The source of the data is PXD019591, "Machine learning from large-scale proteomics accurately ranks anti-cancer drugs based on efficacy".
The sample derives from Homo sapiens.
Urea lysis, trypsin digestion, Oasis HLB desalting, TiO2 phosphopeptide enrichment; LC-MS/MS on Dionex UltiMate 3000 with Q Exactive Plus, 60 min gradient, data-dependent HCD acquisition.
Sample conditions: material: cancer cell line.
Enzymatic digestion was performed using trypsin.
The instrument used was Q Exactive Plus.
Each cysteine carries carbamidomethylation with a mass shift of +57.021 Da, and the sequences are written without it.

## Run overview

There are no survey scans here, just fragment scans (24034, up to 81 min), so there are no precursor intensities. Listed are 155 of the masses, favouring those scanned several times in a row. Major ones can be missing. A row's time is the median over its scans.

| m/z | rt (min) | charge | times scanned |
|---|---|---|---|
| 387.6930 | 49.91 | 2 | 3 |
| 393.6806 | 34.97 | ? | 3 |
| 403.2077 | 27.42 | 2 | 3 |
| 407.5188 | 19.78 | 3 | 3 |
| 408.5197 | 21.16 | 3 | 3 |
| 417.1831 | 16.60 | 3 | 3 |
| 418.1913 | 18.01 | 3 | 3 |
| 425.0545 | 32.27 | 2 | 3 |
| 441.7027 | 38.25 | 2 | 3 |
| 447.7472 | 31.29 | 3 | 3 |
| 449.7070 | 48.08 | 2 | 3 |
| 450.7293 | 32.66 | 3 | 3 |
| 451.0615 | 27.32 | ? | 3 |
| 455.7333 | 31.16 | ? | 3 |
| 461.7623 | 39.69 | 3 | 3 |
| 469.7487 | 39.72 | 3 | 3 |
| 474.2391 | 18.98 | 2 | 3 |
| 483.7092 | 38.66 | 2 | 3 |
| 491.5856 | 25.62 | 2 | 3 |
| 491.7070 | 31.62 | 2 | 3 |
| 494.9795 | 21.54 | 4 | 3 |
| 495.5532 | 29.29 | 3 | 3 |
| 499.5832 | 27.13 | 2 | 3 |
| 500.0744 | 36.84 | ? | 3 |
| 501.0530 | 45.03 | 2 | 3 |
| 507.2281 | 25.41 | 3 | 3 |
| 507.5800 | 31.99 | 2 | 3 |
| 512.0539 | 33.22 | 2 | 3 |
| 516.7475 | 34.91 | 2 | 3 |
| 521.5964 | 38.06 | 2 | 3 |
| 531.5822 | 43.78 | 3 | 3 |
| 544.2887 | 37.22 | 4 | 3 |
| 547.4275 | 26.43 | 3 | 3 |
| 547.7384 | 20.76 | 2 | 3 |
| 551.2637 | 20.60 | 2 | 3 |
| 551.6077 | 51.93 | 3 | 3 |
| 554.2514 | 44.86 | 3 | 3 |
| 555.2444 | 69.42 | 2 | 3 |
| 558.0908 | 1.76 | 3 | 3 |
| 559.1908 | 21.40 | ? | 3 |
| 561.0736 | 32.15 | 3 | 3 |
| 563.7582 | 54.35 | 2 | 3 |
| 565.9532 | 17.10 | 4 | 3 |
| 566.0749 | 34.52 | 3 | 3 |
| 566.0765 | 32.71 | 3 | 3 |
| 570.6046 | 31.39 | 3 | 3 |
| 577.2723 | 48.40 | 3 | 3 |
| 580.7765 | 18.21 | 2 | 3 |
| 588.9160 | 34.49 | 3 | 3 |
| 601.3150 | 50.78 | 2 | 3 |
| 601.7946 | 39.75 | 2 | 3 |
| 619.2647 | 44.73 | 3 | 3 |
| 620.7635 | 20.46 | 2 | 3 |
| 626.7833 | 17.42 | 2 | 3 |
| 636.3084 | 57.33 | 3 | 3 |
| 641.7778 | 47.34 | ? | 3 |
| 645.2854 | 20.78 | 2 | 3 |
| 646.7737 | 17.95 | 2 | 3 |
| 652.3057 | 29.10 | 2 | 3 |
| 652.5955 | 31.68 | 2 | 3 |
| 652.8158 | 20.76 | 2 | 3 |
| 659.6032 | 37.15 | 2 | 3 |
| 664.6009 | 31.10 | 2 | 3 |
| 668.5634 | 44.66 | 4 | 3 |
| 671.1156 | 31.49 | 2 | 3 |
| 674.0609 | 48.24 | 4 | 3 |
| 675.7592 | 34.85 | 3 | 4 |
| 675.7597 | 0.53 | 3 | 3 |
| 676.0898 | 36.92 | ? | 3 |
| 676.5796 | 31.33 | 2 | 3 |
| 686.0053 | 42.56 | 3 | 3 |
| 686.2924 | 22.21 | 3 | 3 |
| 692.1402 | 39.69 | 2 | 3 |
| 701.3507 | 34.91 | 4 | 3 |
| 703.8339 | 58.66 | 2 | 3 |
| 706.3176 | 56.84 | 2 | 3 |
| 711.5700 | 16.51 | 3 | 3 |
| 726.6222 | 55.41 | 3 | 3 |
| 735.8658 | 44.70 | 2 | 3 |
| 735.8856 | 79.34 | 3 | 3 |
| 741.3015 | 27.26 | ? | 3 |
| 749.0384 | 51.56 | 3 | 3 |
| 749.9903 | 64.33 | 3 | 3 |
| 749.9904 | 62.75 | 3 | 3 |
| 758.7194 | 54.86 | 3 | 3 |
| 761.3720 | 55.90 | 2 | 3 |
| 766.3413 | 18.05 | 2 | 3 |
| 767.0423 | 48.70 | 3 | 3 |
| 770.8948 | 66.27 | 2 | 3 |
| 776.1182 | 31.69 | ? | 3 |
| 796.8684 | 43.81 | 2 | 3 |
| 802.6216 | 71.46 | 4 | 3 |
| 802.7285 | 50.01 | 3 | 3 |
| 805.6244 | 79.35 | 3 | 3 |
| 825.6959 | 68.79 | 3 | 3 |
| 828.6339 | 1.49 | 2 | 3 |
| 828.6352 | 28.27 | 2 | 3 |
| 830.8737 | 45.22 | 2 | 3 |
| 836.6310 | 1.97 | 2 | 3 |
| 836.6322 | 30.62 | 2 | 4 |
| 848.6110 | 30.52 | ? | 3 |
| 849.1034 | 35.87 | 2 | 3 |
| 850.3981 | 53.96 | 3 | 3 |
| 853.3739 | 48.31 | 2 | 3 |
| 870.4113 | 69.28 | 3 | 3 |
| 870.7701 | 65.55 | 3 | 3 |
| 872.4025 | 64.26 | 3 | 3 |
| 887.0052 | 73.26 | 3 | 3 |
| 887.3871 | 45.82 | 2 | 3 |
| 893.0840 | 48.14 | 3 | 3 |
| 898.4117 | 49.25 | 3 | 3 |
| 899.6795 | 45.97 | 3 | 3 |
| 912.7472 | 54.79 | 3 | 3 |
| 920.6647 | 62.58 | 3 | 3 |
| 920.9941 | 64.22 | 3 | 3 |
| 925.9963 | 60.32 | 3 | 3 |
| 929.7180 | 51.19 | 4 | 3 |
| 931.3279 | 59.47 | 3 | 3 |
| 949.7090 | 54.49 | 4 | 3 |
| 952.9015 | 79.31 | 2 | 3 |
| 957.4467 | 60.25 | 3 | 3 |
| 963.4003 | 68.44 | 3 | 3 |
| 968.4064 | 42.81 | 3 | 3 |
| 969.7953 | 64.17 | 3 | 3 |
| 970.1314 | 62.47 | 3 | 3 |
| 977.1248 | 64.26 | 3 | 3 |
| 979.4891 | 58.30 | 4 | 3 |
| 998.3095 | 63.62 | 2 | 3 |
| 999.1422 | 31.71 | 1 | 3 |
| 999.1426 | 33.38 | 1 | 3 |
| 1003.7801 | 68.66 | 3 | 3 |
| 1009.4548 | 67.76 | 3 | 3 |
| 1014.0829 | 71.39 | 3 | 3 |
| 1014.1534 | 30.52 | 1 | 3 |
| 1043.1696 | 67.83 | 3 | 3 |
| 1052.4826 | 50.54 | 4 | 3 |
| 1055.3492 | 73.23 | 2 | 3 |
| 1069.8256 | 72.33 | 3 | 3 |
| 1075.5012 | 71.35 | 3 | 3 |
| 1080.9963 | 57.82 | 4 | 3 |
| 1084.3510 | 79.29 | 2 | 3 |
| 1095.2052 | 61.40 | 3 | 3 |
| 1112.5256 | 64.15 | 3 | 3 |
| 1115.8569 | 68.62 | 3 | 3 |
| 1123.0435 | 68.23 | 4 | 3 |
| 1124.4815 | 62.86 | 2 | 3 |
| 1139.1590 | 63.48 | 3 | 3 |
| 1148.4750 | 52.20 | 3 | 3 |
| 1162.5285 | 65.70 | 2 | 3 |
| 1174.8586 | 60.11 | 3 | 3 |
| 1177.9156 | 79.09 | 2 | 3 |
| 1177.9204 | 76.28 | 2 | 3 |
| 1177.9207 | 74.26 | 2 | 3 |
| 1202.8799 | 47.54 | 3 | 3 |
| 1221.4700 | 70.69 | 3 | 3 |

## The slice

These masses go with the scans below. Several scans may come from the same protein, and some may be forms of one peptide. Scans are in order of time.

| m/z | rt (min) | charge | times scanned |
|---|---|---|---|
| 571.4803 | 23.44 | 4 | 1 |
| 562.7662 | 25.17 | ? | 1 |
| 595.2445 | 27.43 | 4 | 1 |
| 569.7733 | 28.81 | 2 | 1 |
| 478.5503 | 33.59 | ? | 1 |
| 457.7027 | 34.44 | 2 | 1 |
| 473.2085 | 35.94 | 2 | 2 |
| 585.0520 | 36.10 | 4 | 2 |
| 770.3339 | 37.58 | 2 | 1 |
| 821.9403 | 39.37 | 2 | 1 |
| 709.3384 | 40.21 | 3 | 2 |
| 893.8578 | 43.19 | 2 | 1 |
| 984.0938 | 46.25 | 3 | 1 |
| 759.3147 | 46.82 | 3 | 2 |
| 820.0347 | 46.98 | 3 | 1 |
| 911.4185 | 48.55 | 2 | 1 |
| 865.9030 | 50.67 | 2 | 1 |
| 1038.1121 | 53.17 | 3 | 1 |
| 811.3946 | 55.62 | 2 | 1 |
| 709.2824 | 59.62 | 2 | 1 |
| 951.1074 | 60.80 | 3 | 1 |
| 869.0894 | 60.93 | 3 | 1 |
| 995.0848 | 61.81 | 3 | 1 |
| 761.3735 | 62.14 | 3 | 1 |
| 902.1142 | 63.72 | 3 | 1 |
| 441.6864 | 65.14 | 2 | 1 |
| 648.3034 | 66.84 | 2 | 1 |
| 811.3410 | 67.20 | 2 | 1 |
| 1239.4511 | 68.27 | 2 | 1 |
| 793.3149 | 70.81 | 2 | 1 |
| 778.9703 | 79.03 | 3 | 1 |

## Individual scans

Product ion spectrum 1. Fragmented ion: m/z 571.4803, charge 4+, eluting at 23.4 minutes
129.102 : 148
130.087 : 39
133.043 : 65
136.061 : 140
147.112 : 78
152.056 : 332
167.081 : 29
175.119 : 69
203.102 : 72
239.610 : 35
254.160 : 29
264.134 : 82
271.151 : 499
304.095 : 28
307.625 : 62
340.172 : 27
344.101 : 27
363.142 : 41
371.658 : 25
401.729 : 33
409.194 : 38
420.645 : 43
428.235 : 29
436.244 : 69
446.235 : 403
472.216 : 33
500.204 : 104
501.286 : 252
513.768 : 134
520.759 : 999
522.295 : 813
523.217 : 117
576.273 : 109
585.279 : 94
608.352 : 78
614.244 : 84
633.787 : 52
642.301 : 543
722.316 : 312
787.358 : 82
First choice: RNS[Phospho]CNQCNEPRPEDSRPS (very high, 99%)
Protein: TATA-binding protein-associated factor 2N (TAF15, Q92804)
Fragment matches:
mz,ion
133.043,C(cam) immonium
203.102,y2+
254.160,internal-PR
271.151,b2+
307.625,b5-H3PO4++
340.172,b3-H3PO4+
371.658,b6-H3PO4++
420.645,b6++
446.235,y4+
500.204,b4-H3PO4+
520.759,y9++
576.273,y10-H2O++
585.279,y10++
614.244,b5-H3PO4+
633.787,y11-NH3++
642.301,y11++
722.316,y12++
787.358,y7+

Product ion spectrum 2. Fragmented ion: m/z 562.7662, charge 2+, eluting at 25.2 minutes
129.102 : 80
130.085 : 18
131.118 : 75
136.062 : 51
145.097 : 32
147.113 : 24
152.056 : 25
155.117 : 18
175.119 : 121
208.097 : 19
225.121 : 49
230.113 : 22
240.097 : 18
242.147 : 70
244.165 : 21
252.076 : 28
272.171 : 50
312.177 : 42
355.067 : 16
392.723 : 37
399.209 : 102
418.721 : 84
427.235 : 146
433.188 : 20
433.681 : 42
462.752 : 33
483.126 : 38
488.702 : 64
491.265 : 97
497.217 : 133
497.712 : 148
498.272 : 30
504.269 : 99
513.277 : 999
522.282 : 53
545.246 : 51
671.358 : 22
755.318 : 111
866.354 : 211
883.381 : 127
First choice: IQQY[Phospho]ISHR (very high, 98%)
Protein: Endoribonuclease LACTB2 (LACTB2, Q53H82)
Fragment matches:
mz,ion
175.119,y1+
225.121,b2-NH3+
242.147,b2+
312.177,y2+
399.209,y3+
433.188,y6-H2O++
433.681,y6-NH3++
497.217,y7-H2O++
497.712,y7-NH3++
755.318,y5+
866.354,y6-NH3+
883.381,y6+

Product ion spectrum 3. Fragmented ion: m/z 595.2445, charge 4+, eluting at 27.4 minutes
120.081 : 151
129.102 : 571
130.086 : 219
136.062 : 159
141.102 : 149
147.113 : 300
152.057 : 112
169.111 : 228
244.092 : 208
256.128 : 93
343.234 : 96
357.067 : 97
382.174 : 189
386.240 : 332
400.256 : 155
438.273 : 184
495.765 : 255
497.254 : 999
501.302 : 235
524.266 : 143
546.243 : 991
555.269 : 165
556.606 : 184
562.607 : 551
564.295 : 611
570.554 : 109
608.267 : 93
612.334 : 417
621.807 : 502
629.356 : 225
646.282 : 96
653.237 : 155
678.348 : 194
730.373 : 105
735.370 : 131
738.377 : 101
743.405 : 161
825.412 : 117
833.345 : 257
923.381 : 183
First choice: KFAS[Phospho]DDEHDEHDENGATGPVK (high, 90%)
Protein: Lupus La protein (SSB, P05455)
Fragment matches:
mz,ion
120.081,F immonium
129.102,y1-H2O+
130.086,y1-NH3+
147.113,y1+
256.128,internal-TGP
343.234,y3+
400.256,y4+
501.302,y5+
612.334,y7-NH3+
629.356,y7+
646.282,b6-H3PO4+
743.405,y8+

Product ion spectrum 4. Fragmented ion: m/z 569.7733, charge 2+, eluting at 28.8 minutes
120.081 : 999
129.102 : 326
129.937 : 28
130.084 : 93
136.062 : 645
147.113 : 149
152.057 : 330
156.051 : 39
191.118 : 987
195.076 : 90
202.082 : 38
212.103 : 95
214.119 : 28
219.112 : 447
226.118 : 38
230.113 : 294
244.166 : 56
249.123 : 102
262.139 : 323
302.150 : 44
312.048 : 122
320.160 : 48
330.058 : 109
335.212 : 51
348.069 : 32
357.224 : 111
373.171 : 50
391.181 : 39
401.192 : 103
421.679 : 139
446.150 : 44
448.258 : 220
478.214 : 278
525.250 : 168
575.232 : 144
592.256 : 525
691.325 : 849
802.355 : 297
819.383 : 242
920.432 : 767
First choice: AFTQVNSEDK (very high, 99%)
Protein: Large ribosomal subunit protein eL8 (RPL7A, P62424)
Fragment matches:
mz,ion
120.081,F immonium
129.102,y1-H2O+
130.084,y1-NH3+
147.113,y1+
191.118,a2+
202.082,internal-NS
212.103,internal-TQ-H2O
214.119,internal-VN
219.112,b2+
230.113,internal-TQ
249.123,internal-FT
262.139,y2+
302.150,b3-H2O+
320.160,b3+
373.171,y3-H2O+
391.181,y3+
401.192,y7-H2O++
446.150,internal-NSED
478.214,y4+
525.250,y9-H2O++
575.232,y5-NH3+
592.256,y5+
691.325,y6+
802.355,y7-NH3+
819.383,y7+
920.432,y8+

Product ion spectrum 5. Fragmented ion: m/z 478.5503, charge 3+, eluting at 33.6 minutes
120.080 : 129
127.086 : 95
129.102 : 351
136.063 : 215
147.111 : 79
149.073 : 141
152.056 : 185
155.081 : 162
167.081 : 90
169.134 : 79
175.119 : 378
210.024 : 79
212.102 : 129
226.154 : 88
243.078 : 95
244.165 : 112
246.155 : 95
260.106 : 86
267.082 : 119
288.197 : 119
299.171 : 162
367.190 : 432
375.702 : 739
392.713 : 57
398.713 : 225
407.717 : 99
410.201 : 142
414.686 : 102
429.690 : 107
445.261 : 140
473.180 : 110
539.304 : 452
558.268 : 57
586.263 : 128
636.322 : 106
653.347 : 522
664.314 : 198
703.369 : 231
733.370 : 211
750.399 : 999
First choice: MQS[Phospho]SGIPNGGHIR (low, 55%); alternatively MQSS[Phospho]GIPNGGHIR (low, 40%)
Same sequence; the site is what is uncertain.
Protein: E3 ubiquitin-protein ligase UBR4 (UBR4, Q5T4S7)
Fragment matches (top candidate):
mz,ion
175.119,y1+
212.102,internal-PN
243.078,b2-NH3+
260.106,b2+
367.190,y7-NH3++
375.702,y7++
473.180,b5-H3PO4+
539.304,y5+
586.263,b6-H3PO4+
636.322,y6-NH3+
653.347,y6+
733.370,y7-NH3+
750.399,y7+

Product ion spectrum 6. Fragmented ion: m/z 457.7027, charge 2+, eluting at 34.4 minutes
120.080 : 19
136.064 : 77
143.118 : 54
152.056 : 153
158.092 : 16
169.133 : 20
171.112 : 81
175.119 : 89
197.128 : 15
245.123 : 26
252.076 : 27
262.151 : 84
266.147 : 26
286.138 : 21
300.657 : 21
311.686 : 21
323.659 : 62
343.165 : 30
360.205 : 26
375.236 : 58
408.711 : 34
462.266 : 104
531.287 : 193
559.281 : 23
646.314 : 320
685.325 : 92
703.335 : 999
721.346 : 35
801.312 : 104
First choice: LGDS[Phospho]SLSR (very high, 98%)
Protein: Eukaryotic translation initiation factor 3 subunit A (EIF3A, Q14152)
Fragment matches:
mz,ion
143.118,a2+
158.092,y1-NH3+
171.112,b2+
175.119,y1+
245.123,y2-NH3+
262.151,y2+
266.147,y5-H3PO4++
286.138,b3+
323.659,y6-H3PO4++
375.236,y3+
408.711,parent-H3PO4++
462.266,y4+
531.287,y5-H3PO4+
646.314,y6-H3PO4+
703.335,y7-H3PO4+
801.312,y7+

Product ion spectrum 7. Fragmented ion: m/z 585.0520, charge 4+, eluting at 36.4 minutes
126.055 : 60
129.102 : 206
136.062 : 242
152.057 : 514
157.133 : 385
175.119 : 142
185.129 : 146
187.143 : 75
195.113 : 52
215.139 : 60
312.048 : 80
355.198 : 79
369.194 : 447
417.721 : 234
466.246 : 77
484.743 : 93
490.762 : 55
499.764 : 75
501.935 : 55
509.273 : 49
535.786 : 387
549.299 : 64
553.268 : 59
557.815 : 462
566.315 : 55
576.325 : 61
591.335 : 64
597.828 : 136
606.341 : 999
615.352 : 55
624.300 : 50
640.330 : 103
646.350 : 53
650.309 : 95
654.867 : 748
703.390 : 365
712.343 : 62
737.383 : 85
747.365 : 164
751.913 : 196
First choice: ALDDKPPPPPPPVGNRPS[Phospho]IHR (high, 90%)
Protein: WAS/WASL-interacting protein family member 1 (WIPF1, O43516)
Fragment matches:
mz,ion
157.133,a2+
175.119,y1+
185.129,b2+
195.113,internal-PP
369.194,b7++
417.721,b8++
466.246,b9++
557.815,y10-H3PO4++
591.335,y5-H3PO4+
606.341,y11-H3PO4++
640.330,b6+
654.867,y12-H3PO4++
703.390,y13-H3PO4++
737.383,b7+
751.913,y14-H3PO4++

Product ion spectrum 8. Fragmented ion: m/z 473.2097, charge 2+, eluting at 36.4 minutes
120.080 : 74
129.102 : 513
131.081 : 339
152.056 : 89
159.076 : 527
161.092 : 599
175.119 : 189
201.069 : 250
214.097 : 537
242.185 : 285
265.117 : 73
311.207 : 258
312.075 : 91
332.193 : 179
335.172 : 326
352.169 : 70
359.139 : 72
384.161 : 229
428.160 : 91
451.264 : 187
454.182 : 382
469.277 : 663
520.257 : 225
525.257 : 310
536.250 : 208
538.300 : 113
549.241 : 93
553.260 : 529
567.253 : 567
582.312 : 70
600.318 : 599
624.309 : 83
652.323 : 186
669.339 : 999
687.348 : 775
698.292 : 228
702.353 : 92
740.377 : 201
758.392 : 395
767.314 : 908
First choice: KLS[Phospho]SAMSAA (high, 90%); alternatively KLSS[Phospho]AMSAA (very low, 10%)
Same sequence; the site is what is uncertain.
Protein: Malate dehydrogenase, cytoplasmic (MDH1, P40925)
Fragment matches (top candidate):
mz,ion
131.081,internal-SA-CO
159.076,internal-SA
161.092,y2+
242.185,b2+
311.207,b3-H3PO4+
384.161,b7-H2O++
469.277,b5-H3PO4+
549.241,b5-H2O+
567.253,b5+
600.318,b6-H3PO4+
687.348,b7-H3PO4+
698.292,b6+
758.392,b8-H3PO4+
767.314,b7-H2O+

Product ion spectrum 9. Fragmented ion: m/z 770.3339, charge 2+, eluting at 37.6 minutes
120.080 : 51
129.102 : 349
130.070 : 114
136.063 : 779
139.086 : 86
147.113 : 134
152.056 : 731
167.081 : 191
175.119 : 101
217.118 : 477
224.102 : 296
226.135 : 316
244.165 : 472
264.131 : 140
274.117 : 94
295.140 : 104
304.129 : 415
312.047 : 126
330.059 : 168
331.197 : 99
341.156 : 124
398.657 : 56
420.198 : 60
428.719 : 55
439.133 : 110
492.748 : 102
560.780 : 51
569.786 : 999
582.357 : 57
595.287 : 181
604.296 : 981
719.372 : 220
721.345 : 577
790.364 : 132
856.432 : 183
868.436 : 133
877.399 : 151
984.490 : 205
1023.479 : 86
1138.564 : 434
First choice: AYS[Phospho]PGGAHGMLSSPK (very high, 99%)
Protein: AT-rich interactive domain-containing protein 3A (ARID3A, Q99856)
Fragment matches:
mz,ion
129.102,y1-H2O+
147.113,y1+
244.165,y2+
304.129,b3-H3PO4+
331.197,y3+
420.198,internal-PGGAH
428.719,y8++
492.748,y10++
560.780,y12-H2O++
569.786,y12++
604.296,y13-H3PO4++
719.372,y7+
721.345,parent-H3PO4++
856.432,y8+
984.490,y10+
1138.564,y12+

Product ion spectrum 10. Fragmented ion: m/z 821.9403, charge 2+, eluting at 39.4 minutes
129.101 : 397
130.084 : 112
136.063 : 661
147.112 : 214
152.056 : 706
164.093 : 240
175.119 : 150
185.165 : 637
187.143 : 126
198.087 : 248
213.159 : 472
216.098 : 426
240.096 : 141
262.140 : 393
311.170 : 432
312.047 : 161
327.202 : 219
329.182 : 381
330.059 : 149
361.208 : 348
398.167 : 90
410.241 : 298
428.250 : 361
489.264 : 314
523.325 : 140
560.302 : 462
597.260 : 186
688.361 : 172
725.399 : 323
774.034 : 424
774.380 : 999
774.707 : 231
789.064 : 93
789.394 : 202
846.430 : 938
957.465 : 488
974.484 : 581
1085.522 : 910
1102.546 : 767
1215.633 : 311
First choice: VLNTLQQASQAQVDK (very high, 99%)
Protein: Importin subunit beta-1 (KPNB1, Q14974)
Fragment matches:
mz,ion
129.101,y1-H2O+
130.084,y1-NH3+
147.112,y1+
185.165,a2+
198.087,internal-NT-H2O
213.159,b2+
216.098,internal-NT
262.140,y2+
311.170,internal-LNT-H2O
327.202,b3+
329.182,internal-LNT
361.208,y3+
410.241,b4-H2O+
428.250,b4+
489.264,y4+
523.325,b5-H2O+
560.302,y5+
688.361,y6+
846.430,y8+
957.465,y9-NH3+
974.484,y9+
1085.522,y10-NH3+
1102.546,y10+
1215.633,y11+

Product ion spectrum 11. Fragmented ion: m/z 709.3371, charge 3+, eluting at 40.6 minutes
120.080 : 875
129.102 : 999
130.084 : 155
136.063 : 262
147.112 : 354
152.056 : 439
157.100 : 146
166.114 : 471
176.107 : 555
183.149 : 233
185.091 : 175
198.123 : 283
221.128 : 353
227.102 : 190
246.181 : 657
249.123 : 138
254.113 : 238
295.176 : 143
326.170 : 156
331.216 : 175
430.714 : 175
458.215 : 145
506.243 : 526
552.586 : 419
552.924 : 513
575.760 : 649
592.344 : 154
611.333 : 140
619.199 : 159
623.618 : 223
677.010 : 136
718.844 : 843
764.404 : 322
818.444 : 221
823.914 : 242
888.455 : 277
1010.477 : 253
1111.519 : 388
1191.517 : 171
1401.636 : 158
First choice: SPS[Phospho]KPLPEVTDEYKNDVK (low, 55%); alternatively S[Phospho]PSKPLPEVTDEYKNDVK (low, 40%)
Same sequence; the site is what is uncertain.
Protein: Lupus La protein (SSB, P05455)
Fragment matches (top candidate):
mz,ion
129.102,y1-H2O+
130.084,y1-NH3+
147.112,y1+
185.091,b2+
246.181,y2+
254.113,b3-H3PO4+
326.170,internal-PEV
592.344,b6-H3PO4+
718.844,y12++
818.444,b8-H3PO4+
823.914,y14++
1010.477,y8+
1111.519,y9+

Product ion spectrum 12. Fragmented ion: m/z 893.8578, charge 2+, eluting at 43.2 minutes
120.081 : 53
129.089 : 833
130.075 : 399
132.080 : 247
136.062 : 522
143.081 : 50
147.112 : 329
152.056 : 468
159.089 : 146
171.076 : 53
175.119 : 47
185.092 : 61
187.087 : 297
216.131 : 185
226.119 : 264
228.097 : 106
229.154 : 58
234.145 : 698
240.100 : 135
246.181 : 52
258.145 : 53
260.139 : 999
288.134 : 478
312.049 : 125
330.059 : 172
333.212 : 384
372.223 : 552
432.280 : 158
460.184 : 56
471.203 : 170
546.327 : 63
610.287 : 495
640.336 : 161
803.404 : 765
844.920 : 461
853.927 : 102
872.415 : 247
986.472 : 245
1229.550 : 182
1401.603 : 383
First choice: TWGDGGENS[Phospho]PCNVVSK (very high, 99%)
Protein: Synaptosomal-associated protein 23 (SNAP23, O00161)
Fragment matches:
mz,ion
147.112,y1+
159.089,W immonium
216.131,y2-H2O+
234.145,y2+
260.139,a2+
288.134,b2+
333.212,y3+
432.280,y4+
460.184,b4+
471.203,internal-PCNV
546.327,y5+
803.404,y7+
872.415,y8-H3PO4+
986.472,y9-H3PO4+
1229.550,y12-H3PO4+
1401.603,y14-H3PO4+

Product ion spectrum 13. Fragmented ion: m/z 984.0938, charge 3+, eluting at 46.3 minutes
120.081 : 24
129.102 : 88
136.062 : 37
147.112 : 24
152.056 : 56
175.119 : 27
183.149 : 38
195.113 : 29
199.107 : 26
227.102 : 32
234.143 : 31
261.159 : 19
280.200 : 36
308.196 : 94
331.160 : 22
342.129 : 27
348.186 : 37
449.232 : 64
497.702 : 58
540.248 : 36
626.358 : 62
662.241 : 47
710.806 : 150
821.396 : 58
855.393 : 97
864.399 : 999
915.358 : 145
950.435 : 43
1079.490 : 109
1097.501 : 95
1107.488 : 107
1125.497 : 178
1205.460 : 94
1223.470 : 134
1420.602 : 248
First choice: ERECS[Phospho]PSSPLPPLPEDEEGSEVTNSK (low, 40%); alternatively ERECSPSS[Phospho]PLPPLPEDEEGSEVTNSK (low, 40%); alternatively ERECSPS[Phospho]SPLPPLPEDEEGSEVTNSK (very low, 10%)
Same sequence; the site is what is uncertain.
Protein: Protein lin-37 homolog (LIN37, Q96GY3)
Fragment matches (top candidate):
mz,ion
129.102,y1-H2O+
147.112,y1+
195.113,internal-PP
199.107,internal-PE-CO
227.102,internal-PE
234.143,y2+
308.196,internal-PLP
331.160,y3-NH3+
342.129,internal-PED
348.186,y3+
449.232,y4+
540.248,y10++
710.806,y13++
821.396,y8+
855.393,y16-H2O++
864.399,y16++
915.358,b8-H3PO4+
950.435,y9+
1079.490,y10+
1125.497,b10-H3PO4+
1205.460,b10-H2O+
1223.470,b10+
1420.602,y13+

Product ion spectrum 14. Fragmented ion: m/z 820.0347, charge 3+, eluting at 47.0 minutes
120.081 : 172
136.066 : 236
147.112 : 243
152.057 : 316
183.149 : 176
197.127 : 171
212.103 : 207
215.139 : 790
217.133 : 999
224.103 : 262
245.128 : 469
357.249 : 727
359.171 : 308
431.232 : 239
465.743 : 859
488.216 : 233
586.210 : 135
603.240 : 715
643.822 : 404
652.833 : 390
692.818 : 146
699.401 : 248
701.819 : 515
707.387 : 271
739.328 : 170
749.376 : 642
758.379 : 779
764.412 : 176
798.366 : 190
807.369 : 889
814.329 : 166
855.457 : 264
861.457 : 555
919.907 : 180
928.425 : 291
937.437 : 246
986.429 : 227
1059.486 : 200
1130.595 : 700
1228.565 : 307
First choice: EIPFNEDPNPNTHSS[Phospho]GPSTPLK (low, 45%); alternatively EIPFNEDPNPNTHS[Phospho]SGPSTPLK (low, 40%)
Same sequence; the site is what is uncertain.
Protein: C2 domain-containing protein 5 (C2CD5, Q86YS7)
Fragment matches (top candidate):
mz,ion
120.081,F immonium
147.112,y1+
215.139,a2+
357.249,y3+
359.171,internal-PFN
488.216,internal-PFNE
603.240,internal-PFNED
652.833,y13-H3PO4++
692.818,y13-H2O++
699.401,y7+
701.819,y13++
739.328,y20+++
758.379,y15-H3PO4++
798.366,y15-H2O++
807.369,y15++
855.457,y9-H3PO4+
937.437,y18-H3PO4++
986.429,y18++
1059.486,y20-H3PO4++

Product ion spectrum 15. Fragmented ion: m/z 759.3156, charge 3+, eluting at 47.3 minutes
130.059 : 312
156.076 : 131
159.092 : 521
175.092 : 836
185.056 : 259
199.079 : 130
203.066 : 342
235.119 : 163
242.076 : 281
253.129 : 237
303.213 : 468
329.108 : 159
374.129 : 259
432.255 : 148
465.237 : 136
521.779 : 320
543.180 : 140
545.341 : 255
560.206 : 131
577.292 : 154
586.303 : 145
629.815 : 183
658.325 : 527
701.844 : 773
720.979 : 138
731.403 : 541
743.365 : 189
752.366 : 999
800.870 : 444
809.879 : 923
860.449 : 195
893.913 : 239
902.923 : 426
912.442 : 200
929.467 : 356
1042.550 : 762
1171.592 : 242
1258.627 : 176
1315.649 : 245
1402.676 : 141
First choice: DSGNWDTSGSELS[Phospho]EGELEKR (very high, 99%)
Protein: Pre-mRNA-processing factor 40 homolog A (PRPF40A, O75400)
Fragment matches:
mz,ion
159.092,W immonium
185.056,b2-H2O+
203.066,b2+
242.076,b3-H2O+
303.213,y2+
374.129,b4+
432.255,y3+
465.237,y8-H3PO4++
521.779,y9-H3PO4++
543.180,b5-NH3+
545.341,y4+
560.206,b5+
586.303,y10-H3PO4++
629.815,y11-H3PO4++
658.325,y12-H3PO4++
701.844,y13-H3PO4++
731.403,y6+
752.366,y14-H3PO4++
809.879,y15-H3PO4++
860.449,y7+
902.923,y16-H3PO4++
929.467,y8-H3PO4+
1042.550,y9-H3PO4+
1171.592,y10-H3PO4+
1258.627,y11-H3PO4+
1315.649,y12-H3PO4+
1402.676,y13-H3PO4+

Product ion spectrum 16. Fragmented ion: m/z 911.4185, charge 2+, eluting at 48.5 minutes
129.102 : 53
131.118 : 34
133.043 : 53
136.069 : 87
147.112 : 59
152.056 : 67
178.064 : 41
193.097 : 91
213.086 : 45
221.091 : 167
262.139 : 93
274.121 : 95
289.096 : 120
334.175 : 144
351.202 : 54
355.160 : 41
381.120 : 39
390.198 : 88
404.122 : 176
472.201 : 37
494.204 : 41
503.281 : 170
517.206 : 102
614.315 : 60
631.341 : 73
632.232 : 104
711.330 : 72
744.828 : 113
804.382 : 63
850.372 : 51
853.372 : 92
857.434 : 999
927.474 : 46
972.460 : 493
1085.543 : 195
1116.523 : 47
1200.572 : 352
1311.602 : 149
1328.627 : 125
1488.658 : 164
First choice: GYICQDIDPEQLQDK (very high, 99%)
Protein: Importin subunit beta-1 (KPNB1, Q14974)
Fragment matches:
mz,ion
129.102,y1-H2O+
133.043,C(cam) immonium
147.112,y1+
193.097,a2+
213.086,internal-DP
221.091,b2+
262.139,y2+
274.121,internal-IC
289.096,internal-CQ
334.175,b3+
355.160,internal-PEQ
390.198,y3+
404.122,internal-CQD
472.201,internal-QDID
494.204,b4+
503.281,y4+
517.206,internal-ICQD
614.315,y5-NH3+
631.341,y5+
711.330,internal-PEQLQD
744.828,y12++
850.372,b7+
857.434,y7+
972.460,y8+
1085.543,y9+
1200.572,y10+
1311.602,y11-NH3+
1328.627,y11+
1488.658,y12+

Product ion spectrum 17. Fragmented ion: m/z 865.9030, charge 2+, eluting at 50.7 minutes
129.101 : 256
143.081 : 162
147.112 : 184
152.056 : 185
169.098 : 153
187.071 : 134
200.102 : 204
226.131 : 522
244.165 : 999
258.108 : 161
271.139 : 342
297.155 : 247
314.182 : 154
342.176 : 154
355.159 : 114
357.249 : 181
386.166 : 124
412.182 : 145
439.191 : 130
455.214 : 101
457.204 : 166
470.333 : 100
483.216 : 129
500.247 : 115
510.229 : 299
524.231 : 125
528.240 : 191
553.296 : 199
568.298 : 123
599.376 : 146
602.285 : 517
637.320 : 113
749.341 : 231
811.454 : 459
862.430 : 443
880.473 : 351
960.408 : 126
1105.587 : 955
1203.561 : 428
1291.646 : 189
First choice: AAAGAGEPQS[Phospho]PDELLPK (very high, 99%)
Protein: Mitochondrial import receptor subunit TOM22 homolog (TOMM22, Q9NS69)
Fragment matches:
mz,ion
129.101,y1-H2O+
143.081,b2+
147.112,y1+
187.071,internal-GE
200.102,internal-AAG
244.165,y2+
258.108,internal-AGE
271.139,b4+
314.182,a5+
342.176,b5+
355.159,internal-EPQ
357.249,y3+
412.182,internal-GEPQ
455.214,internal-PDEL
470.333,y4+
500.247,a7+
510.229,b7-H2O+
528.240,b7+
553.296,y10-H3PO4++
568.298,internal-PDELL
599.376,y5+
602.285,y10++
811.454,y7+
880.473,y8-H3PO4+
1105.587,y10-H3PO4+
1203.561,y10+
1291.646,y12-H3PO4+

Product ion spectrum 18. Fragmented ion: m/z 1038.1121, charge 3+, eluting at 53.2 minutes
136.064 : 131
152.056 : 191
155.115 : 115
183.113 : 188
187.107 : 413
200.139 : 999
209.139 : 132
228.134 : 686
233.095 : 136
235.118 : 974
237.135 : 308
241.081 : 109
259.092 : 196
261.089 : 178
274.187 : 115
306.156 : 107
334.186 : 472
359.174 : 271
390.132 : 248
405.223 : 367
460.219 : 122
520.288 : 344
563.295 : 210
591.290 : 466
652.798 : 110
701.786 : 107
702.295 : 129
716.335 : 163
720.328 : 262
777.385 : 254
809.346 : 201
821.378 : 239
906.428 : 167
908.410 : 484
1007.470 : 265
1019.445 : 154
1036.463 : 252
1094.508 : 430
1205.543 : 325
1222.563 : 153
First choice: NIMTQQKDS[Phospho]FEMEEVQSTEGEAPHVPA (high, 90%)
Protein: Protein ITPRID2 (ITPRID2, P28290)
Fragment matches:
mz,ion
187.107,y2+
200.139,a2+
209.139,internal-HV-CO
228.134,b2+
233.095,internal-MT
235.118,internal-PH
237.135,internal-HV
241.081,internal-EE-H2O
259.092,internal-EE
261.089,internal-EM
306.156,internal-APH
334.186,internal-PHV
359.174,b3+
390.132,internal-EME
405.223,y4-H2O+
460.219,b4+
520.288,y5+
652.798,b11-H3PO4++
701.786,b11++
716.335,b6+
777.385,y8+
906.428,y9+
1007.470,y10+
1094.508,y11+
1205.543,y12-NH3+
1222.563,y12+

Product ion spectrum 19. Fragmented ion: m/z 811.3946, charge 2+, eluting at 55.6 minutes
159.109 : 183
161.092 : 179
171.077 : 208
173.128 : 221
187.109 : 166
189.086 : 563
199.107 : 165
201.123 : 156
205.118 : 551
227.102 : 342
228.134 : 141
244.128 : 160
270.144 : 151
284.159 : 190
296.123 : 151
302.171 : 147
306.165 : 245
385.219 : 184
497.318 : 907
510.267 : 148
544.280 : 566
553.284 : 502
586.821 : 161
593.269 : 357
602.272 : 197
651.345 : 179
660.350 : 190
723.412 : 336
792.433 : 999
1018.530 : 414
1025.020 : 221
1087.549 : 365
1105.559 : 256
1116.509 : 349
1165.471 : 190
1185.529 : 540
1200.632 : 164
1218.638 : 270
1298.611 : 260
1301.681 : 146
First choice: LGGLRPES[Phospho]PESLTSV (very high, 99%)
Protein: Coiled-coil domain-containing protein 86 (CCDC86, Q9H6F5)
Fragment matches:
mz,ion
161.092,internal-TS-CO
171.077,internal-TS-H2O
173.128,internal-SL-CO
187.109,y2-H2O+
189.086,internal-TS
199.107,internal-PE-CO
201.123,internal-SL
205.118,y2+
227.102,internal-PE
228.134,b3+
284.159,internal-SLT-H2O
302.171,internal-SLT
306.165,y3+
497.318,b5+
553.284,b11-H3PO4++
593.269,b11-H2O++
602.272,b11++
660.350,b13-H3PO4++
723.412,b7+
792.433,b8-H3PO4+
1018.530,b10-H3PO4+
1105.559,b11-H3PO4+
1116.509,b10+
1185.529,b11-H2O+
1218.638,b12-H3PO4+
1298.611,b12-H2O+

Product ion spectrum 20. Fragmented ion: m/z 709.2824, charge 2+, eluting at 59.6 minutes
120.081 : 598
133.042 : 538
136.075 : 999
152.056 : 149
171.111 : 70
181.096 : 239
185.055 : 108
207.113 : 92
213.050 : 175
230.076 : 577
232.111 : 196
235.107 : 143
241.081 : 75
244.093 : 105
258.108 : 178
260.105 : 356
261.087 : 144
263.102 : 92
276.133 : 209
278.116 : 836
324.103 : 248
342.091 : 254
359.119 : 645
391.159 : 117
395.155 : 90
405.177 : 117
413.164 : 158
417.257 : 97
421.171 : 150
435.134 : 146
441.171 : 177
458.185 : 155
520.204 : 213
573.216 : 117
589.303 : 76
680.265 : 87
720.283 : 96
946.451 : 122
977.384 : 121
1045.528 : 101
First choice: DNEVDFQEYCV (very high, 99%)
Protein: Protein S100-A4 (S100A4, P26447)
Fragment matches:
mz,ion
120.081,F immonium
133.042,C(cam) immonium
136.075,Y immonium
213.050,b2-NH3+
230.076,b2+
235.107,internal-DF-CO
244.093,internal-NE
258.108,internal-QE
260.105,y2-H2O+
263.102,internal-DF
276.133,internal-FQ
278.116,y2+
324.103,internal-YC
342.091,b3-NH3+
359.119,b3+
391.159,internal-DFQ
405.177,internal-FQE
421.171,internal-QEY
458.185,b4+
520.204,internal-DFQE
573.216,b5+
680.265,y5-H2O+
720.283,b6+
977.384,b8+

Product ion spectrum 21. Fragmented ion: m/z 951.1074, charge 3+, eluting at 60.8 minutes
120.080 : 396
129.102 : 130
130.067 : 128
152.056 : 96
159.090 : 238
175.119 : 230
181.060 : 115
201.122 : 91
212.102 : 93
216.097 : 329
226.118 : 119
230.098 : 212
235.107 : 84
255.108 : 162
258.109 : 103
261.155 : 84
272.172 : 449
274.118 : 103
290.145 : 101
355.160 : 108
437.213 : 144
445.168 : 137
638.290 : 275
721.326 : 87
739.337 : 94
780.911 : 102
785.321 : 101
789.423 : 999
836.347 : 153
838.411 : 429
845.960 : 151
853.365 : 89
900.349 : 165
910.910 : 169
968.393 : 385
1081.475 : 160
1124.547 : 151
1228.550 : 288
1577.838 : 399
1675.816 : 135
First choice: SQNDVDMSWIPQETLNQINKAS[Phospho]PR (high, 90%)
Protein: Translocon-associated protein subunit alpha (SSR1, P43307)
Fragment matches:
mz,ion
159.090,W immonium
175.119,y1+
216.097,b2+
226.118,internal-PQ
258.109,internal-QE
272.172,y2+
274.118,internal-SW
355.160,internal-PQE
445.168,b4+
789.423,y14-H3PO4++
838.411,y14++
845.960,y15-H3PO4++
1577.838,y14-H3PO4+
1675.816,y14+

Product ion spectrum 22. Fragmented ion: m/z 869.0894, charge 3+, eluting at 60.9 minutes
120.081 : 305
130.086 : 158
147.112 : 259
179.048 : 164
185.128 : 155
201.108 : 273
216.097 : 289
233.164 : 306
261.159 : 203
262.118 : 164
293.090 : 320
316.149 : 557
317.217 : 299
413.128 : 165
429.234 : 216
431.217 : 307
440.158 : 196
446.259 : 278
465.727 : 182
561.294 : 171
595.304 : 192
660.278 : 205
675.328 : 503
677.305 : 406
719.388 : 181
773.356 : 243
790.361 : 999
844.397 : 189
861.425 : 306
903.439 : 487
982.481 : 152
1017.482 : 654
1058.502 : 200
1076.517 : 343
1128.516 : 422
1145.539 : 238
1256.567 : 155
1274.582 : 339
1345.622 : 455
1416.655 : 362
First choice: LFNCAALASQIAAEQNLDNDEGLK (very high, 99%)
Protein: Programmed cell death 6-interacting protein (PDCD6IP, Q8WUM4)
Fragment matches:
mz,ion
120.081,F immonium
130.086,y1-NH3+
147.112,y1+
185.128,internal-AL
216.097,internal-SQ
233.164,a2+
261.159,b2+
262.118,internal-FN
317.217,y3+
429.234,y4-NH3+
446.259,y4+
660.278,b6-NH3+
675.328,y6+
677.305,b6+
773.356,b7-NH3+
790.361,y7+
844.397,b8-NH3+
861.425,b8+
903.439,y8+
1017.482,y9+
1058.502,b10-H2O+
1076.517,b10+
1128.516,y10-NH3+
1145.539,y10+
1256.567,y11-H2O+
1274.582,y11+
1345.622,y12+
1416.655,y13+

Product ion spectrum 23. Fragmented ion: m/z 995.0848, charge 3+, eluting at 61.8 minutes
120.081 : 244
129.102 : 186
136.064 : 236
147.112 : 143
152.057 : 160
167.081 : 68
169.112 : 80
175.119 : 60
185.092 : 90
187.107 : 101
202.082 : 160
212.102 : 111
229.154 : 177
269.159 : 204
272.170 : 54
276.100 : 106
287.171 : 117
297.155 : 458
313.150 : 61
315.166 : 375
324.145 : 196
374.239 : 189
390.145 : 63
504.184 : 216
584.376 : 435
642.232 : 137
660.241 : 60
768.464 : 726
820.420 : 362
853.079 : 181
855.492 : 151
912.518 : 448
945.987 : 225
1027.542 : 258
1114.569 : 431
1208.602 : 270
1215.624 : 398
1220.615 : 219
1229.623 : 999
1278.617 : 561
First choice: M[Oxidation]QNNSS[Phospho]PSIS[Phospho]PNTSFTSDGSPSPLGGIK (low, 40%); alternatively M[Oxidation]QNNSSPS[Phospho]IS[Phospho]PNTSFTSDGSPSPLGGIK (very low, 5%); alternatively M[Oxidation]QNNSS[Phospho]PSISPNTS[Phospho]FTSDGSPSPLGGIK (very low, 5%); alternatively M[Oxidation]QNNS[Phospho]SPSIS[Phospho]PNTSFTSDGSPSPLGGIK (very low, 5%)
Same sequence; the site is what is uncertain.
Protein: 5'-3' exoribonuclease 2 (XRN2, Q9H0D6), if the peptide is right
Fragment matches (top candidate):
mz,ion
120.081,F immonium
129.102,y1-H2O+
147.112,y1+
212.102,b2-CH4SO+
276.100,b2+
313.150,internal-PNT
374.239,y4+
390.145,b3+
504.184,b4+
584.376,y6+
660.241,b6-H3PO4+
768.464,y8+
855.492,y9+
912.518,y10+
1027.542,y11+
1114.569,y12+
1215.624,y13+

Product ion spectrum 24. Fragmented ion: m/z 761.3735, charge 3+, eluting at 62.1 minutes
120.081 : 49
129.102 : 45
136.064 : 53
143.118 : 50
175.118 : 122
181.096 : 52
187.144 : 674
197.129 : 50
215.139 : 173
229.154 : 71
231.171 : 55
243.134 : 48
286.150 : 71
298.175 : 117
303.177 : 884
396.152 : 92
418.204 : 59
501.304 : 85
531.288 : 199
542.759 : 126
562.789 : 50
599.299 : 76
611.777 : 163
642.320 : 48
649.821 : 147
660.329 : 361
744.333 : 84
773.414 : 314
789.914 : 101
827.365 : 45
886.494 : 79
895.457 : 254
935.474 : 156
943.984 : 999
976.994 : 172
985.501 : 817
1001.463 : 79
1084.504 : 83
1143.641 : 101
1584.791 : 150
First choice: TIT[Phospho]PPDRYDSLGLLELDQR (very high, 99%)
Protein: RAC-beta serine/threonine-protein kinase (AKT2, P31751)
Fragment matches:
mz,ion
175.118,y1+
187.144,a2+
197.129,b2-H2O+
215.139,b2+
243.134,internal-LE
286.150,y2-NH3+
298.175,b3-H3PO4+
303.177,y2+
396.152,b3+
418.204,y3+
531.288,y4+
642.320,y5-H2O+
649.821,b12-H3PO4++
660.329,y5+
744.333,internal-PPDRYD
773.414,y6+
886.494,y7+
895.457,y15++
935.474,y16-NH3++
943.984,y16++
985.501,y17-H3PO4++
1143.641,y10+

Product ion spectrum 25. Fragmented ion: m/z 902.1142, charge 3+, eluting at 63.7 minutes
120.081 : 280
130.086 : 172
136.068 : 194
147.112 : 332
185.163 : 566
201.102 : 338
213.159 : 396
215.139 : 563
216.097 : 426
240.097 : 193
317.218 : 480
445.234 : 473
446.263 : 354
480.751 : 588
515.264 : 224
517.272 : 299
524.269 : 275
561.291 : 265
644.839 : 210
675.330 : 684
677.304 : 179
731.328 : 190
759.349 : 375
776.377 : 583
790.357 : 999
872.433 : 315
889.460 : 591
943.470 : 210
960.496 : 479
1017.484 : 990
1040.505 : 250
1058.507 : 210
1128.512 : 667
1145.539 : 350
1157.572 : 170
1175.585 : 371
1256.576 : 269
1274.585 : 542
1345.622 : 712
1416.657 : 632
Relative to scan 22, this peptide measures about 99.07 Da heavier. The peaks in common include scan 22's y4+, y6+, y7+, y9+, y10+, y11+, y12+ and y13+. Moved by the same mass: scan 22's b6+ to 776.377 (b7+ here), b8+ to 960.496 (b9+ here), b10+ to 1175.585 (b11+ here).
First choice: VLFNCAALASQIAAEQNLDNDEGLK (very high, 99%)
Protein: Programmed cell death 6-interacting protein (PDCD6IP, Q8WUM4)
Fragment matches:
mz,ion
120.081,F immonium
130.086,y1-NH3+
147.112,y1+
185.163,a2+
213.159,b2+
216.097,internal-SQ
317.218,y3+
446.263,y4+
561.291,y5+
675.330,y6+
759.349,b7-NH3+
776.377,b7+
790.357,y7+
872.433,b8-NH3+
889.460,b8+
943.470,b9-NH3+
960.496,b9+
1017.484,y9+
1128.512,y10-NH3+
1145.539,y10+
1157.572,b11-H2O+
1175.585,b11+
1256.576,y11-H2O+
1274.585,y11+
1345.622,y12+
1416.657,y13+

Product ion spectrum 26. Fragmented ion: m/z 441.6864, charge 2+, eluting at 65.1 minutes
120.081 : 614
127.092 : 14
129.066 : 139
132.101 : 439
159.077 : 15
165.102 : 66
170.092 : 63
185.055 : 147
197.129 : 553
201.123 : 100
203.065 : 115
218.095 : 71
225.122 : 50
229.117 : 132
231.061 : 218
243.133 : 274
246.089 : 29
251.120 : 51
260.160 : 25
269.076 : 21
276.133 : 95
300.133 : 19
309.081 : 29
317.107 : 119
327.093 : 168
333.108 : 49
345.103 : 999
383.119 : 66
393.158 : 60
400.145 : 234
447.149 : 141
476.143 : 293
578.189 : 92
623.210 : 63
First choice: DDNMFQI (high, 95%)
Protein: Activated RNA polymerase II transcriptional coactivator p15 (SUB1, P53999)
Fragment matches:
mz,ion
120.081,F immonium
132.101,y1+
203.065,a2+
218.095,internal-NM-CO
231.061,b2+
243.133,y2-NH3+
246.089,internal-NM
260.160,y2+
276.133,internal-FQ
317.107,a3+
327.093,b3-H2O+
345.103,b3+
393.158,internal-NMF
476.143,b4+
623.210,b5+

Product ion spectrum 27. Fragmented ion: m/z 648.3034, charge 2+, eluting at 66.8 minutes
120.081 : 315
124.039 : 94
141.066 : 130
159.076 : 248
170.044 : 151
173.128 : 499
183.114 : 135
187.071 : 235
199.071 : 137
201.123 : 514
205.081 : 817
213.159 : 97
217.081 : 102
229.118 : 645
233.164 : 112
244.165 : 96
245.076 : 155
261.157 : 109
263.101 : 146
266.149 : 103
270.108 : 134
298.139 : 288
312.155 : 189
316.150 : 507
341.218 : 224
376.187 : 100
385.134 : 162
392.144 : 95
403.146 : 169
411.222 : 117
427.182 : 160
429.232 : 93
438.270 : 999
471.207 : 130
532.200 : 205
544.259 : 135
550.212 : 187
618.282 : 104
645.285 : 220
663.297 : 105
First choice: GTEDFIVESLDA (high, 90%)
Protein: Translocon-associated protein subunit alpha (SSR1, P43307)
Fragment matches:
mz,ion
120.081,F immonium
141.066,b2-H2O+
159.076,b2+
187.071,y2-H2O+
205.081,y2+
270.108,b3-H2O+
298.139,internal-VES-H2O
316.150,internal-VES
376.187,internal-DFI
385.134,b4-H2O+
392.144,internal-EDF
403.146,b4+
429.232,internal-IVES
532.200,b5-H2O+
550.212,b5+
645.285,b6-H2O+
663.297,b6+

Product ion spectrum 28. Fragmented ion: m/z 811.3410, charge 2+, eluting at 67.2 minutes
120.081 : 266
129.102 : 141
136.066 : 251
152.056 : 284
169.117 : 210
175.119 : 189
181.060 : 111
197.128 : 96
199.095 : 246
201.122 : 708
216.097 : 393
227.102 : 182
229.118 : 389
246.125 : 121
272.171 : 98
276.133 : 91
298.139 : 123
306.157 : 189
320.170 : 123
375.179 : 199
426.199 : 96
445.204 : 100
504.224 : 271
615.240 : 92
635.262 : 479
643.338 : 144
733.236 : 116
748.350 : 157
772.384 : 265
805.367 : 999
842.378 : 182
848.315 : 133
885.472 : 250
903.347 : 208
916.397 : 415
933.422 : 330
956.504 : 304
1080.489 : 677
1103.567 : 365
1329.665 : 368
First choice: DLSQFQGLMES[Phospho]MR (very high, 99%)
Protein: Forkhead box protein J3 (FOXJ3, Q9UPW0)
Fragment matches:
mz,ion
120.081,F immonium
175.119,y1+
201.122,a2+
216.097,internal-SQ
229.118,b2+
276.133,internal-QF
298.139,b3-H2O+
306.157,y2+
375.179,y3-H3PO4+
426.199,b4-H2O+
504.224,y4-H3PO4+
635.262,y5-H3PO4+
733.236,y5+
748.350,y6-H3PO4+
805.367,y7-H3PO4+
903.347,y7+
933.422,y8-H3PO4+
1080.489,y9-H3PO4+

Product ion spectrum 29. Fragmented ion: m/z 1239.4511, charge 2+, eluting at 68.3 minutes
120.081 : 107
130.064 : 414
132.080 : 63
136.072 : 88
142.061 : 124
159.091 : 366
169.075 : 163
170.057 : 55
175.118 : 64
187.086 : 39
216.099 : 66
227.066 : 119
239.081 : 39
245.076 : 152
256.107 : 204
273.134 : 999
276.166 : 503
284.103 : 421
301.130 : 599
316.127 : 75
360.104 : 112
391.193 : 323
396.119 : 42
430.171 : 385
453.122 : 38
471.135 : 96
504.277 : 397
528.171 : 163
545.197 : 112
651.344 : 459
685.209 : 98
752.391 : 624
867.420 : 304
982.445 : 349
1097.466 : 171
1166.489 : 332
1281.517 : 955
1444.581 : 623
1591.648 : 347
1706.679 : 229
First choice: NWEDEDFYDS[Phospho]DDDTFLDRT (very high, 99%)
Protein: Kanadaptin (SLC4A1AP, Q9BWU0)
Fragment matches:
mz,ion
120.081,F immonium
159.091,W immonium
227.066,internal-ED-H2O
245.076,internal-ED
273.134,a2+
276.166,y2+
284.103,b2-NH3+
301.130,b2+
316.127,internal-WE
360.104,internal-DED
391.193,y3+
430.171,b3+
504.277,y4+
528.171,b4-NH3+
545.197,b4+
651.344,y5+
752.391,y6+
867.420,y7+
982.445,y8+
1097.466,y9+
1166.489,y10-H3PO4+
1281.517,y11-H3PO4+
1444.581,y12-H3PO4+
1591.648,y13-H3PO4+
1706.679,y14-H3PO4+

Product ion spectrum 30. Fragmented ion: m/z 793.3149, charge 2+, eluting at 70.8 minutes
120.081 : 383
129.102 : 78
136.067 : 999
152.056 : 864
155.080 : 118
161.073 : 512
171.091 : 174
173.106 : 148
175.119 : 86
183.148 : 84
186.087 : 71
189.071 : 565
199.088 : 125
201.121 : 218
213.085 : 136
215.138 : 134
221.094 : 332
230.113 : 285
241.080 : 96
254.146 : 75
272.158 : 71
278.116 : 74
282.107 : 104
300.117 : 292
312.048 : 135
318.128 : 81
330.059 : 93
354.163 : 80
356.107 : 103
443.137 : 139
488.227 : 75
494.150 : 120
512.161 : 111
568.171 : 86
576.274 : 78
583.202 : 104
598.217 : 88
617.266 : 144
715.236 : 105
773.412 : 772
First choice: TQS[Phospho]GNFYTDTLGMA (high, 85%)
Protein: Liprin-beta-2 (PPFIBP2, Q8ND30)
Fragment matches:
mz,ion
120.081,F immonium
213.085,b2-NH3+
221.094,y2+
230.113,b2+
278.116,y3+
568.171,b5+
617.266,b6-H3PO4+
715.236,b6+

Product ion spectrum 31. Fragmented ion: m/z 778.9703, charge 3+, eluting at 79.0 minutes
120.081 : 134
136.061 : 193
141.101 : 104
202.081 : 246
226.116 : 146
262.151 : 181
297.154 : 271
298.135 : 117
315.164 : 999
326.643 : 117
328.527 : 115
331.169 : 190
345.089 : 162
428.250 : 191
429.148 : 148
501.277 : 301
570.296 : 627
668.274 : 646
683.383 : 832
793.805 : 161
First choice: NSLLAGGDDDTMS[Phospho]VIS[Phospho]GIS[Phospho]SR (low, 60%); alternatively NSLLAGGDDDT[Phospho]MSVIS[Phospho]GIS[Phospho]SR (very low, 15%); alternatively NSLLAGGDDDTMS[Phospho]VIS[Phospho]GISS[Phospho]R (very low, 10%)
Same sequence; the site is what is uncertain.
Protein: Cohesin subunit SA-2 (STAG2, Q8N3U4)
Fragment matches (top candidate):
mz,ion
202.081,b2+
262.151,y2+
297.154,b3-H2O+
298.135,b3-NH3+
315.164,b3+
331.169,y3-H3PO4+
428.250,b4+
429.148,y3+
501.277,y5-H3PO4+
668.274,y6-H3PO4+

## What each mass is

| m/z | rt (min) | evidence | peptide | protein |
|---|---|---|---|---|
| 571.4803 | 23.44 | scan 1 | RNS[Phospho]CNQCNEPRPEDSRPS | TAF15 |
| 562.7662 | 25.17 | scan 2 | IQQY[Phospho]ISHR | LACTB2 |
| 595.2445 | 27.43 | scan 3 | KFAS[Phospho]DDEHDEHDENGATGPVK | SSB |
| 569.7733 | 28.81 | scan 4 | AFTQVNSEDK | RPL7A |
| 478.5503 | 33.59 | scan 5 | MQS[Phospho]SGIPNGGHIR (site uncertain) | UBR4 |
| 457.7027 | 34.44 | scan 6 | LGDS[Phospho]SLSR | EIF3A |
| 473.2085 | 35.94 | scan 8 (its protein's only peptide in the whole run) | KLS[Phospho]SAMSAA (site uncertain) | MDH1 (rests on one peptide) |
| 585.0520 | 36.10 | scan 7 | ALDDKPPPPPPPVGNRPS[Phospho]IHR | WIPF1 |
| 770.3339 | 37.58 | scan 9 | AYS[Phospho]PGGAHGMLSSPK | ARID3A |
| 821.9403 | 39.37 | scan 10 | VLNTLQQASQAQVDK | KPNB1 |
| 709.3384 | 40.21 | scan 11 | SPS[Phospho]KPLPEVTDEYKNDVK (site uncertain) | SSB |
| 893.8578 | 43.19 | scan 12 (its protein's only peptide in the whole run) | TWGDGGENS[Phospho]PCNVVSK | SNAP23 (rests on one peptide) |
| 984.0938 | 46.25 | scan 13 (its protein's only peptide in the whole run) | ERECS[Phospho]PSSPLPPLPEDEEGSEVTNSK (site uncertain) | LIN37 (rests on one peptide) |
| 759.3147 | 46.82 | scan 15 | DSGNWDTSGSELS[Phospho]EGELEKR | PRPF40A |
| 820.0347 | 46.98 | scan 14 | EIPFNEDPNPNTHSS[Phospho]GPSTPLK (site uncertain) | C2CD5 |
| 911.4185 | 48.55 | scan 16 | GYICQDIDPEQLQDK | KPNB1 |
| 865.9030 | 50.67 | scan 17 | AAAGAGEPQS[Phospho]PDELLPK | TOMM22 |
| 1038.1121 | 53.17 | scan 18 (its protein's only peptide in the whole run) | NIMTQQKDS[Phospho]FEMEEVQSTEGEAPHVPA | ITPRID2 (rests on one peptide) |
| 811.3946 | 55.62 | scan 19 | LGGLRPES[Phospho]PESLTSV | CCDC86 |
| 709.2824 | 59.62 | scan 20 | DNEVDFQEYCV | S100A4 |
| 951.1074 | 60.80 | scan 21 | SQNDVDMSWIPQETLNQINKAS[Phospho]PR | SSR1 |
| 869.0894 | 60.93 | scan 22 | LFNCAALASQIAAEQNLDNDEGLK | PDCD6IP |
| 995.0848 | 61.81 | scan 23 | M[Oxidation]QNNSS[Phospho]PSIS[Phospho]PNTSFTSDGSPSPLGGIK (only a guess) | XRN2, if the peptide is right |
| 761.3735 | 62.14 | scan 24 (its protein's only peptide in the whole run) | TIT[Phospho]PPDRYDSLGLLELDQR | AKT2 (rests on one peptide) |
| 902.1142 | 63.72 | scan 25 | VLFNCAALASQIAAEQNLDNDEGLK | PDCD6IP |
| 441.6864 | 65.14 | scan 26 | DDNMFQI | SUB1 |
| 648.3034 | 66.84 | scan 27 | GTEDFIVESLDA | SSR1 |
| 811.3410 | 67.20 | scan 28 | DLSQFQGLMES[Phospho]MR | FOXJ3 |
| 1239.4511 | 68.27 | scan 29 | NWEDEDFYDS[Phospho]DDDTFLDRT | SLC4A1AP |
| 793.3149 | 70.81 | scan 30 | TQS[Phospho]GNFYTDTLGMA | PPFIBP2 |
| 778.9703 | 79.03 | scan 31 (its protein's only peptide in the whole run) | NSLLAGGDDDTMS[Phospho]VIS[Phospho]GIS[Phospho]SR (site uncertain) | STAG2 (rests on one peptide) |

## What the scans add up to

- Scans 3 and 11: 2 peptides of Lupus La protein (SSB, P05455). These scans cover residues 92-109 and 363-383 of its 408 residues.
- Scans 10 and 16: 2 peptides of Importin subunit beta-1 (KPNB1, Q14974). These scans cover residues 155-169 and 735-749 of its 876 residues.
- Scans 21 and 27: 2 peptides of Translocon-associated protein subunit alpha (SSR1, P43307). These scans cover residues 111-122 and 247-270 of its 286 residues.
- Scans 22 and 25: 2 peptides of Programmed cell death 6-interacting protein (PDCD6IP, Q8WUM4). These scans cover residues 123-147 of its 868 residues.